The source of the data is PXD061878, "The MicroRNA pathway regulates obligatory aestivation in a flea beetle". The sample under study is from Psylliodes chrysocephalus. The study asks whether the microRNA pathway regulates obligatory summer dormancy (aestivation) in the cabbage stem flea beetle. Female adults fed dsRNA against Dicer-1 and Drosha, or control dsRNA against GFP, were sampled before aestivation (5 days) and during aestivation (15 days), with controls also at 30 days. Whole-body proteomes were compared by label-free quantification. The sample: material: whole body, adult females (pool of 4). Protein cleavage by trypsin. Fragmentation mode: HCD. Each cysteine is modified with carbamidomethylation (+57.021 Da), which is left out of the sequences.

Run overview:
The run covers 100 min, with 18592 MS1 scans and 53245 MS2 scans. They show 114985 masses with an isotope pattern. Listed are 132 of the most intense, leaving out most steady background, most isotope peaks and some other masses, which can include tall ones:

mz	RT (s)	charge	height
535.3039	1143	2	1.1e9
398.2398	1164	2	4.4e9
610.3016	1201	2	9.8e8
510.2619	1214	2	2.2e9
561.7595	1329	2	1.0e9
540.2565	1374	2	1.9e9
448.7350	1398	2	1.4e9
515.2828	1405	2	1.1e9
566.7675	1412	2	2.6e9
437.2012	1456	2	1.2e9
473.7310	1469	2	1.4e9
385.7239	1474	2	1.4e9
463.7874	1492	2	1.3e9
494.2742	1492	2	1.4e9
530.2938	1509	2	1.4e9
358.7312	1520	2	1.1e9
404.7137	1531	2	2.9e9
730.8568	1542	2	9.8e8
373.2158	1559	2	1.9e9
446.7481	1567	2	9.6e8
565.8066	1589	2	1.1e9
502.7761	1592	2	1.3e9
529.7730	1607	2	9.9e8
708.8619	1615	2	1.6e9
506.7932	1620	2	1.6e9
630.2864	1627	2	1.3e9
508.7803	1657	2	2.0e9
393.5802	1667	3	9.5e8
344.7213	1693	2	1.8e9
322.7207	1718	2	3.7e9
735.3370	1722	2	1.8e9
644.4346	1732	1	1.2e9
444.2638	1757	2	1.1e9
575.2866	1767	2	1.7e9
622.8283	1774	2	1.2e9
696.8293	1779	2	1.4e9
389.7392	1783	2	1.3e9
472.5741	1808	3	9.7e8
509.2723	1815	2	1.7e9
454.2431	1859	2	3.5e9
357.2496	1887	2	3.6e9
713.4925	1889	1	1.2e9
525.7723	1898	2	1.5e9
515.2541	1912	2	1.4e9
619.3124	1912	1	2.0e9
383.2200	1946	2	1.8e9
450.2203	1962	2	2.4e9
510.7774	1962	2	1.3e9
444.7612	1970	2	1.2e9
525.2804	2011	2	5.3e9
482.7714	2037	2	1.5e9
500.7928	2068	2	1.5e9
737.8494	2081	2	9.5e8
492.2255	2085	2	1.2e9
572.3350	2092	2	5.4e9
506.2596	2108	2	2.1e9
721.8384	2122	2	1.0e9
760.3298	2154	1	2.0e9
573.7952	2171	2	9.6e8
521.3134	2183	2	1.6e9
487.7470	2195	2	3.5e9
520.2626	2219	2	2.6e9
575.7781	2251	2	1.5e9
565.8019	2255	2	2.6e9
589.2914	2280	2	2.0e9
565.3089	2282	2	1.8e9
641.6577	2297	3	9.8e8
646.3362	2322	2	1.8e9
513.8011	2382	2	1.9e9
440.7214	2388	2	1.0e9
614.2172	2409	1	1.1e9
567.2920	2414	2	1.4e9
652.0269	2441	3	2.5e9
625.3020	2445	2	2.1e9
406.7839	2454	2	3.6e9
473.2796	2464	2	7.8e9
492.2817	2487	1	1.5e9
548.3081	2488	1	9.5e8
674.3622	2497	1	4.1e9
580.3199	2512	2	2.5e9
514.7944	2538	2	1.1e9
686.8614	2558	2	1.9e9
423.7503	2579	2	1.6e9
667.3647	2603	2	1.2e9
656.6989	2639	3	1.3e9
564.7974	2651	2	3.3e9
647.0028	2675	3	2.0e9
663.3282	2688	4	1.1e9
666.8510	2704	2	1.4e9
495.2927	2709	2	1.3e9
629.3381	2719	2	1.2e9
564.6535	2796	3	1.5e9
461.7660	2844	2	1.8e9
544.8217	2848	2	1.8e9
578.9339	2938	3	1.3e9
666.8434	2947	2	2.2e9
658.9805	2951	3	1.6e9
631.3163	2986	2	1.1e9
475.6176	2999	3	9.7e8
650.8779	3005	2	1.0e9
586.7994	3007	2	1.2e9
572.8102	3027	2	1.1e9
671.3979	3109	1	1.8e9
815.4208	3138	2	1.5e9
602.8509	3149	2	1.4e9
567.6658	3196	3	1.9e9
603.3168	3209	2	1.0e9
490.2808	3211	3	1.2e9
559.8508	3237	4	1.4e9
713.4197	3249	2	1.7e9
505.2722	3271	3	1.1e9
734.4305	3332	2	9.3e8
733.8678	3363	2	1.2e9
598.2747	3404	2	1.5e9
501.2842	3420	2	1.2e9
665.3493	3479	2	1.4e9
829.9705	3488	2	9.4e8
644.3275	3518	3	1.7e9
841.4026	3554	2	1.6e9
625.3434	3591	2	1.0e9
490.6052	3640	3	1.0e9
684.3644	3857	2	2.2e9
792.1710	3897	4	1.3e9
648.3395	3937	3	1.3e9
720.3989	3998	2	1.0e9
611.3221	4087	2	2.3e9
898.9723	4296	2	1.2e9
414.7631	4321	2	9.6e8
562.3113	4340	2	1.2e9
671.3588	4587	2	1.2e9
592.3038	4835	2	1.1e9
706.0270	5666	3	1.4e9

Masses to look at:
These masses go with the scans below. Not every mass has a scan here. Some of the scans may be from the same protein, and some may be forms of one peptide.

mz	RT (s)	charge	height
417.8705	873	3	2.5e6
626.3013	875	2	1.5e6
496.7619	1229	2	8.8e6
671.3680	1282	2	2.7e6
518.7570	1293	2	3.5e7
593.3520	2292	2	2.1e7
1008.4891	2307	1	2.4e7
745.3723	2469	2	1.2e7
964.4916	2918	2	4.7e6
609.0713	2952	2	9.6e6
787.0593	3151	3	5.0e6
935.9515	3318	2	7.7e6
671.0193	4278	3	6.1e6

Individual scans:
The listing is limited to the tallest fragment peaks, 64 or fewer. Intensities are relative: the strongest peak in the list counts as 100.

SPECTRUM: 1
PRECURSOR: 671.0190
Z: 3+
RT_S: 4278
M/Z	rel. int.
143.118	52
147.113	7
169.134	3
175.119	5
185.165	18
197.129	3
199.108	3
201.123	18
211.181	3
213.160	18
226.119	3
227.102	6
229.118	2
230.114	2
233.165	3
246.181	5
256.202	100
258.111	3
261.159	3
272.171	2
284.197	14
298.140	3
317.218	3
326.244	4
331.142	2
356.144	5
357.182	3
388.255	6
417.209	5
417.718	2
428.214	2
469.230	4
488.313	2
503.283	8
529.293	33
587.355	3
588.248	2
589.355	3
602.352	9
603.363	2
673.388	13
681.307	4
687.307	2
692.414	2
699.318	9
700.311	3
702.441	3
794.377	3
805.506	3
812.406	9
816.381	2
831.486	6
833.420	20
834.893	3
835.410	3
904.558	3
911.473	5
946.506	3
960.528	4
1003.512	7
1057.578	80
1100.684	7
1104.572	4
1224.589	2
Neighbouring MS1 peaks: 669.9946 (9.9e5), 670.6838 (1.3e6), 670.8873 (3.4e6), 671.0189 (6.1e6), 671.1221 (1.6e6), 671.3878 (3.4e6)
Sequences that fit:
  IVIFGSTGMTGLCAVDAAVK at M+1: very strong, 99%
From: NAD(P)-binding domain-containing protein (PSYICH_LOCUS10499, A0A9P0D0A7)
Assignments:
147.113,y1
185.165,a2
213.160,b2
246.181,y2
258.111,int(DAA)
317.218,y3
326.244,b3
331.142,int(GLC)
388.255,y4
417.209,y8 2+
503.283,y5
602.352,y6
673.388,y7
833.420,y8
946.506,y9
1104.572,y11

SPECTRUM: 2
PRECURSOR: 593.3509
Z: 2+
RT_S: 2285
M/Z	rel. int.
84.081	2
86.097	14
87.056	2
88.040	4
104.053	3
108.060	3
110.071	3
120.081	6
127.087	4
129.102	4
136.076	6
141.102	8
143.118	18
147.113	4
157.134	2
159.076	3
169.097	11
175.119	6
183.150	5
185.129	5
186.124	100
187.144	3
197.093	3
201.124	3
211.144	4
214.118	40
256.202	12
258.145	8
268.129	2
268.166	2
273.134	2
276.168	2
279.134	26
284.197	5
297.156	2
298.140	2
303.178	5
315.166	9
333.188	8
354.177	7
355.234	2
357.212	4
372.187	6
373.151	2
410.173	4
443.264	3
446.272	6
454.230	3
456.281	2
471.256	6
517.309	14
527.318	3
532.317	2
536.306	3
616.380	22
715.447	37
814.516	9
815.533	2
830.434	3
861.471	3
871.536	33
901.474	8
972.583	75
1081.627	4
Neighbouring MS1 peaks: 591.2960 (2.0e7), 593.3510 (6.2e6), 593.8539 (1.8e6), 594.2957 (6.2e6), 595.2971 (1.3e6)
Sequences that fit:
  NVTGVVVAIGTR: very strong, 99%
From: NAD(P)-binding domain-containing protein (PSYICH_LOCUS10499, A0A9P0D0A7)
Assignments:
86.097,immonium L/I
87.056,a1
157.134,int(AI-CO)
159.076,int(TG)
175.119,y1
185.129,int(AI)
186.124,a2
197.093,b2-NH3
201.124,int(VT)
214.118,b2
258.145,int(VTG)
276.168,y2
284.197,int(VAI)
297.156,b3-H2O
298.140,b3-NH3
315.166,b3
333.188,y3
354.177,b4-H2O
355.234,int(GVVV)
357.212,int(VTGV)
372.187,b4
443.264,a5
446.272,y4
454.230,b5-NH3
471.256,b5
517.309,y5
616.380,y6
715.447,y7
814.516,y8
871.536,y9
972.583,y10

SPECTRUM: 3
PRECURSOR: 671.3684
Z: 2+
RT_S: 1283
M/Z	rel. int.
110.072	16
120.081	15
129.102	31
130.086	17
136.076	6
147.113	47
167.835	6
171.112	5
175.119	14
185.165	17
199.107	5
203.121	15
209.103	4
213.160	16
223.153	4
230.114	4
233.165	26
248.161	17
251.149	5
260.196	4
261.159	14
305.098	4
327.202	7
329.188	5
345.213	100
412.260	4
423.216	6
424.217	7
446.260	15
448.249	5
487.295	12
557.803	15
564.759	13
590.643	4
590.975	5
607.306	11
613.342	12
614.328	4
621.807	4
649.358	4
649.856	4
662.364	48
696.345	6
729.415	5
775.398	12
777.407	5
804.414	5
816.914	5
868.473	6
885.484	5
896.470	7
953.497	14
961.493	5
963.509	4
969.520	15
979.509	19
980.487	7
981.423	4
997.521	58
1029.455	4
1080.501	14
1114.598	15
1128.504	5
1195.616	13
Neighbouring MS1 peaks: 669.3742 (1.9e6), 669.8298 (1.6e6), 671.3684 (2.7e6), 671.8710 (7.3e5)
Sequences that fit:
  GGITQRPWTPTK: very strong, 99%
From: Outer dense fiber protein 3 (PSYICH_LOCUS11298, A0A9P0D656)
Assignments:
129.102,y1-H2O
130.086,y1-NH3
147.113,y1
171.112,int(GI)
199.107,int(TP)
230.114,int(TQ)
248.161,y2
327.202,y3-H2O
345.213,y3
446.260,y4
557.803,y9 2+
613.342,b6
614.328,y5-H2O
662.364,parent-H2O 2+
868.473,y7-NH3
885.484,y7
896.470,b8
969.520,a9
979.509,b9-H2O
980.487,b9-NH3
997.521,b9
1114.598,y9
1195.616,b11

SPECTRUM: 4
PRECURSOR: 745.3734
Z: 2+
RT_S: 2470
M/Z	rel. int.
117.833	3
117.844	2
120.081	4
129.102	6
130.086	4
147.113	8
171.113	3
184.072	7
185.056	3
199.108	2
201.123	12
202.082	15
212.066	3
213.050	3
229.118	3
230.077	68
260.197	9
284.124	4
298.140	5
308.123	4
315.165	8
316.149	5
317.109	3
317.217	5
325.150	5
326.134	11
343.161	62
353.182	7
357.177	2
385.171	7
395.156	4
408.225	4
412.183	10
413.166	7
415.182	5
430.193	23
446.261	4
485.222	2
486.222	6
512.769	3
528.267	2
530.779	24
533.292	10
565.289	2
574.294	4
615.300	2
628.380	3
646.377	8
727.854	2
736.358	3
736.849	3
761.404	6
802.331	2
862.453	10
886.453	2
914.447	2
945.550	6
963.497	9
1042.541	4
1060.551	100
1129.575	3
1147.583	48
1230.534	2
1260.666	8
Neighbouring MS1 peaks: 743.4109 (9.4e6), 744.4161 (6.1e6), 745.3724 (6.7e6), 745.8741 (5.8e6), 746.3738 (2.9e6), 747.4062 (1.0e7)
Sequences that fit:
  NDLSPTTDLSEGLK: very strong, 99%
From: NAD(P)-binding domain-containing protein (PSYICH_LOCUS10499, A0A9P0D0A7)
Assignments:
129.102,y1-H2O
130.086,y1-NH3
147.113,y1
171.113,int(GL)
199.108,int(PT)
201.123,int(LS)
202.082,a2
212.066,b2-H2O
213.050,b2-NH3
229.118,int(DL)
230.077,b2
260.197,y2
298.140,int(DLS-H2O)
315.165,a3
316.149,int(DLS)
317.217,y3
325.150,b3-H2O
326.134,b3-NH3
343.161,b3
412.183,b4-H2O
413.166,b4-NH3
415.182,int(PTTD)
430.193,b4
446.261,y4
528.267,int(PTTDL)
530.779,y10 2+
533.292,y5
565.289,y11-H2O 2+
574.294,y11 2+
615.300,int(PTTDLS)
646.377,y6
761.404,y7
862.453,y8
963.497,y9
1042.541,y10-H2O
1060.551,y10
1129.575,y11-H2O
1147.583,y11
1260.666,y12

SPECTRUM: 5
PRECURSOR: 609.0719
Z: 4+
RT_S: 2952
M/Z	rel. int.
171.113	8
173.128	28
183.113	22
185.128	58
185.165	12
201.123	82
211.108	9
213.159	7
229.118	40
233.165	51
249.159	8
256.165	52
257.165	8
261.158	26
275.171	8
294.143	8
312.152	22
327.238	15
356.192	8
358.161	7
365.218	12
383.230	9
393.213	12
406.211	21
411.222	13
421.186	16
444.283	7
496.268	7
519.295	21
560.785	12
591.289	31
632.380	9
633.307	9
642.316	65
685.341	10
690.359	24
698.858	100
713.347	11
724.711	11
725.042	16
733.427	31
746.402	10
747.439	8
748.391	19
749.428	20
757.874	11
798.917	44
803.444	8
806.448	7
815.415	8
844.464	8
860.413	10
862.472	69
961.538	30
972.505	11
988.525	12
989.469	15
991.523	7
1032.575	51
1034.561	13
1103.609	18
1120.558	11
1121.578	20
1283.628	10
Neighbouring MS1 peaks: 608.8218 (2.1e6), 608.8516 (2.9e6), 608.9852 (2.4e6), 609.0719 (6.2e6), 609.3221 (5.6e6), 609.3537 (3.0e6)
Sequences that fit:
  FLVESLTKPEHYGQIVGICNK at M+1: strong, 90%
From: NAD(P)-binding domain-containing protein (PSYICH_LOCUS10499, A0A9P0D0A7)
Assignments:
233.165,a2
261.158,b2
421.186,y3
591.289,y5
690.359,y6
724.711,b19 3+
725.042,b19 3+ iso1
757.874,y13 2+
803.444,y7
815.415,b14 2+
972.505,y17 2+
988.525,y9

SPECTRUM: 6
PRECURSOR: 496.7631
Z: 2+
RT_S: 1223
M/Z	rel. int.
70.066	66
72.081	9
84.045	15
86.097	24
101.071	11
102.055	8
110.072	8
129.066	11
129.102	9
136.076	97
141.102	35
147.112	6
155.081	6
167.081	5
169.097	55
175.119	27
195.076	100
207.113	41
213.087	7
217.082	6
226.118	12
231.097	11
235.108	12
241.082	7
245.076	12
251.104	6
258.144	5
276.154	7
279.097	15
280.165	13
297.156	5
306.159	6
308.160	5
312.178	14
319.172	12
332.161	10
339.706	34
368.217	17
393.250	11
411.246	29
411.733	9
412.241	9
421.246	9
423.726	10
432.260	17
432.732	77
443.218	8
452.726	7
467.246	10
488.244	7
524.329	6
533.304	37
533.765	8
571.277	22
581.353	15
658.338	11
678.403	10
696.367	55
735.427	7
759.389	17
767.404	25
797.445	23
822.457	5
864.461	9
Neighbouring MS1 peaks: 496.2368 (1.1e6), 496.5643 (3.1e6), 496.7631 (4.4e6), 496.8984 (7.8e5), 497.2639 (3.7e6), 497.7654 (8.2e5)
Sequences that fit:
  GAPAYTISGR: very strong, 99%
From: Outer dense fiber protein 3 (PSYICH_LOCUS11298, A0A9P0D656)
Assignments:
70.066,immonium P
86.097,immonium L/I
101.071,a2
129.066,b2
136.076,immonium Y
141.102,int(AP-CO)
169.097,int(AP)
175.119,y1
207.113,int(AY-CO)
226.118,b3
235.108,int(AY)
258.144,int(ISG)
297.156,b4
319.172,y3
332.161,int(PAY)
423.726,y8-H2O 2+
432.260,y4
432.732,y8 2+
488.244,parent-NH3 2+
533.304,y5
696.367,y6
767.404,y7
864.461,y8

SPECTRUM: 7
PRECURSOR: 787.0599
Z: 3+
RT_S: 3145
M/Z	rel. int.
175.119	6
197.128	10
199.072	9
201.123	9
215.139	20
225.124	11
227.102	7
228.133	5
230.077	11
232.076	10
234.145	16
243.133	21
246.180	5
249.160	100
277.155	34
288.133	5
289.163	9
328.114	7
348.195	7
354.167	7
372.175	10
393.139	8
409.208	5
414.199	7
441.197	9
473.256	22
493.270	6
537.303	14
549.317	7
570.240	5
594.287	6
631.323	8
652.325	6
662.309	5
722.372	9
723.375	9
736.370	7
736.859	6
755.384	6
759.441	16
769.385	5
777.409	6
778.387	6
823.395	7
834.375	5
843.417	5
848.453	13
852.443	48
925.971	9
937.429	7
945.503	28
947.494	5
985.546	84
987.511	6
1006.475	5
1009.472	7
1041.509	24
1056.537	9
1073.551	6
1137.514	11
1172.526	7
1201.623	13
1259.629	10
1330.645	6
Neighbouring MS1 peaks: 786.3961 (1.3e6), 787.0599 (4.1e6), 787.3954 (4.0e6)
Sequences that fit:
  YIACFPPHIADQPPVDYQVK at M+1: very strong, 99%
From: NAD(P)-binding domain-containing protein (PSYICH_LOCUS10499, A0A9P0D0A7)
Assignments:
197.128,int(PV)
228.133,int(QV)
232.076,int(AC)
246.180,y2
249.160,a2
277.155,b2
348.195,b3
409.208,int(PPVD)
473.256,y8 2+
537.303,y4
631.323,int(PPHIAD)
652.325,y5
755.384,y13 2+
848.453,y7
852.443,y15 2+
925.971,y16 2+
945.503,y8
1041.509,y18 2+
1056.537,y9-NH3
1073.551,y9
1259.629,y11

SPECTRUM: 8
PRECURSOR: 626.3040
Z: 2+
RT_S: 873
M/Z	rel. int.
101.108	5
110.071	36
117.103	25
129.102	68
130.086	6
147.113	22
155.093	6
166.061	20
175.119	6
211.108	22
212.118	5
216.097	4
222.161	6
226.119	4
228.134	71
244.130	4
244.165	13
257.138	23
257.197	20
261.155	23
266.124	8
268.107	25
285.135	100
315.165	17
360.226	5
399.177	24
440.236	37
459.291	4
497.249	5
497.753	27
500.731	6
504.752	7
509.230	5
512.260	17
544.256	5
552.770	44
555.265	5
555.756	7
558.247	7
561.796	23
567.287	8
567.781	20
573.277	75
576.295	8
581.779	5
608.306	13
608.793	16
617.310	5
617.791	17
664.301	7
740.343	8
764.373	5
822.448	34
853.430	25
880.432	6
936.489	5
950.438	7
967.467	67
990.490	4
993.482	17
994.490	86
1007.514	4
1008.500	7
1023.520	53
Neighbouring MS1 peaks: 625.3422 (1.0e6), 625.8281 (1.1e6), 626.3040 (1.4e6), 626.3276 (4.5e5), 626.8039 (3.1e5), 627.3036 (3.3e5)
Sequences that fit:
  FHNLNADHQR: very strong, 99%
From: NAD(P)-binding domain-containing protein (PSYICH_LOCUS10499, A0A9P0D0A7)
Assignments:
110.071,immonium H
175.119,y1
257.138,a2
285.135,b2
399.177,b3
440.236,y3
512.260,b4
544.256,y9-NH3 2+
552.770,y9 2+
555.265,y4
617.791,parent-NH3 2+
740.343,y6
853.430,y7
950.438,y8-NH3
967.467,y8

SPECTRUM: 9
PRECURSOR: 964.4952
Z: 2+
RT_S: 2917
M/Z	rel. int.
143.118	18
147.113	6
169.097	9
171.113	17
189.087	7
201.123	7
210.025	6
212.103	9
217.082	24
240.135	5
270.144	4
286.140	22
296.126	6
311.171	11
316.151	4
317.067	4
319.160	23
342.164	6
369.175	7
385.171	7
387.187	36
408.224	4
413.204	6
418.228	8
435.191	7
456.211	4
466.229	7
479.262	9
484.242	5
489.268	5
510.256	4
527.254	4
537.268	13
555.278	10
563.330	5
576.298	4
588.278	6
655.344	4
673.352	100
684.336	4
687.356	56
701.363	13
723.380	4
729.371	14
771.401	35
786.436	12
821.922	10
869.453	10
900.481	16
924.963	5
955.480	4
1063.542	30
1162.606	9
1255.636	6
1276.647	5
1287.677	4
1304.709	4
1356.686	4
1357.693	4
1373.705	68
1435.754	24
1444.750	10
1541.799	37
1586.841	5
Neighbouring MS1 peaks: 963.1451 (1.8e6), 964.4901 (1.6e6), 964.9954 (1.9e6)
Sequences that fit:
  AVDTPAPNVYNIPSAVGDK: very strong, 99%
From: Outer dense fiber protein 3 (PSYICH_LOCUS11298, A0A9P0D656)
Assignments:
143.118,a2
147.113,y1
169.097,int(PA)
171.113,b2
189.087,int(DT-CO)
212.103,int(PN)
217.082,int(DT)
270.144,int(TPA)
286.140,b3
311.171,int(PNV)
316.151,int(VDT)
319.160,y3
369.175,b4-H2O
385.171,int(DTPA)
387.187,b4
413.204,int(VDTP)
418.228,y4
466.229,b5-H2O
479.262,int(PAPNV)
484.242,b5
489.268,y5
537.268,b6-H2O
555.278,b6
576.298,y6
588.278,int(PNVYN)
655.344,y7-H2O
673.352,y7
687.356,y13 2+
701.363,int(PNVYNI)
771.401,y15 2+
786.436,y8
821.922,y16 2+
900.481,y9
955.480,parent-H2O 2+
1063.542,y10
1162.606,y11
1255.636,b12
1276.647,y12
1356.686,y13-NH3
1357.693,y13-NH3 iso1
1373.705,y13
1444.750,y14
1541.799,y15

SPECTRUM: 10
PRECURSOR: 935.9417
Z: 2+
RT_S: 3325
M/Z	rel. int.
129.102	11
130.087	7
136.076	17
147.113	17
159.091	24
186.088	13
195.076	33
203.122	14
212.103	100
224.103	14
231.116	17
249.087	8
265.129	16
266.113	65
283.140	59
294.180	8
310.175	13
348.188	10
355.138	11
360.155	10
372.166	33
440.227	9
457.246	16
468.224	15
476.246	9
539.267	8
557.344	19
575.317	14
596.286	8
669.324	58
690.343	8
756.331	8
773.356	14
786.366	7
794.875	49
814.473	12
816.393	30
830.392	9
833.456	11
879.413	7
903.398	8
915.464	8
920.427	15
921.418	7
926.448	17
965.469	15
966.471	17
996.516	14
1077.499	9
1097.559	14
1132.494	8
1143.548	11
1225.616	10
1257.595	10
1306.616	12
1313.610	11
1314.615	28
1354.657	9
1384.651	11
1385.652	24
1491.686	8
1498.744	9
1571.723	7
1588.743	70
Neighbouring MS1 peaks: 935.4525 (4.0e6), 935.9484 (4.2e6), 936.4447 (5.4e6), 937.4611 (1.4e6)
Sequences that fit:
  NPAPGQYNNVFPDFYK: very strong, 99%
From: Outer dense fiber protein 3 (PSYICH_LOCUS11298, A0A9P0D656)
Assignments:
129.102,y1-H2O
130.087,y1-NH3
136.076,immonium Y
147.113,y1
186.088,int(GQ)
195.076,b2-NH3
212.103,b2
265.129,b3-H2O
266.113,b3-NH3
283.140,b3
310.175,y2
360.155,int(FPD)
457.246,y3
669.324,y5
786.366,y13-NH3 2+
794.875,y13 2+
816.393,y6
830.392,y14 2+
915.464,y7
1143.548,y9
1306.616,y10
1491.686,y12
1571.723,y13-NH3
1588.743,y13

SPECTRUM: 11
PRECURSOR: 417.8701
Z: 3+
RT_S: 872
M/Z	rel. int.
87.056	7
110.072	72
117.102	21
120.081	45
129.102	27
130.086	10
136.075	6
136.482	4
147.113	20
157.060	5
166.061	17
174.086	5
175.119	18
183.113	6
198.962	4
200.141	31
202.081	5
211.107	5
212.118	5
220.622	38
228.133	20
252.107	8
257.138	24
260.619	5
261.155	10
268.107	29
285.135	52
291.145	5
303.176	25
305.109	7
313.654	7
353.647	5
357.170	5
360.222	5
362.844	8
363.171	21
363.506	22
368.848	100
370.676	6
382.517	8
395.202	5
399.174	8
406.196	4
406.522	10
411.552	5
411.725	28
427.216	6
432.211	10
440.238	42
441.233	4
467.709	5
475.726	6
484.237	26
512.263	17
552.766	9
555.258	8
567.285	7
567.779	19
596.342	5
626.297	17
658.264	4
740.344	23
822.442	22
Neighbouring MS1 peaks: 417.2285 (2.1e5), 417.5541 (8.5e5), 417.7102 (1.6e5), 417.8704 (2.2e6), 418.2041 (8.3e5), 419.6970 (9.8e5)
Same neutral mass as scan 8, at another charge and at about the same time. Shared peaks include that scan's b2, b3, b4, y1, y3, y4, y6 and y9 2+.
Sequences that fit:
  FHNLNADHQR: very strong, 99%
From: NAD(P)-binding domain-containing protein (PSYICH_LOCUS10499, A0A9P0D0A7)
Assignments:
87.056,immonium N
110.072,immonium H
120.081,immonium F
175.119,y1
200.141,int(NL-CO)
220.622,y3 2+
228.133,int(NL)
252.107,int(HN)
257.138,a2
285.135,b2
303.176,y2
313.654,b5 2+
368.848,y9 3+
370.676,y6 2+
399.174,b3
427.216,y7 2+
440.238,y3
475.726,y8-NH3 2+
484.237,y8 2+
512.263,b4
552.766,y9 2+
555.258,y4
626.297,b5
740.344,y6

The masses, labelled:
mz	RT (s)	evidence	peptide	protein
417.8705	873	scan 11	FHNLNADHQR	NAD(P)-binding domain-containing protein (A0A9P0D0A7)
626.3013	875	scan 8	FHNLNADHQR	NAD(P)-binding domain-containing protein (A0A9P0D0A7)
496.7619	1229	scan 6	GAPAYTISGR	Outer dense fiber protein 3 (A0A9P0D656)
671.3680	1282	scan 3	GGITQRPWTPTK	Outer dense fiber protein 3 (A0A9P0D656)
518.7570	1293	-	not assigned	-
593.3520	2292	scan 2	NVTGVVVAIGTR	NAD(P)-binding domain-containing protein (A0A9P0D0A7)
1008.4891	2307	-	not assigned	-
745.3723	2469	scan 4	NDLSPTTDLSEGLK	NAD(P)-binding domain-containing protein (A0A9P0D0A7)
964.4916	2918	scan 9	AVDTPAPNVYNIPSAVGDK	Outer dense fiber protein 3 (A0A9P0D656)
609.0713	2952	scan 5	FLVESLTKPEHYGQIVGICNK at M+1	NAD(P)-binding domain-containing protein (A0A9P0D0A7)
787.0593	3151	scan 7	YIACFPPHIADQPPVDYQVK at M+1	NAD(P)-binding domain-containing protein (A0A9P0D0A7)
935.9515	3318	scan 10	NPAPGQYNNVFPDFYK	Outer dense fiber protein 3 (A0A9P0D656)
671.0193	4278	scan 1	IVIFGSTGMTGLCAVDAAVK at M+1	NAD(P)-binding domain-containing protein (A0A9P0D0A7)

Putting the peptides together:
- Scans 1, 2, 4, 5, 7, 8 and 11: 6 peptides of NAD(P)-binding domain-containing protein (PSYICH_LOCUS10499, A0A9P0D0A7). These scans cover residues 4-23, 65-90, 123-132, 144-163 and 181-201 of its 204 residues.
- Scans 3, 6, 9 and 10: 4 peptides of Outer dense fiber protein 3 (PSYICH_LOCUS11298, A0A9P0D656). These scans cover residues 2-13, 134-162 and 173-188 of its 255 residues.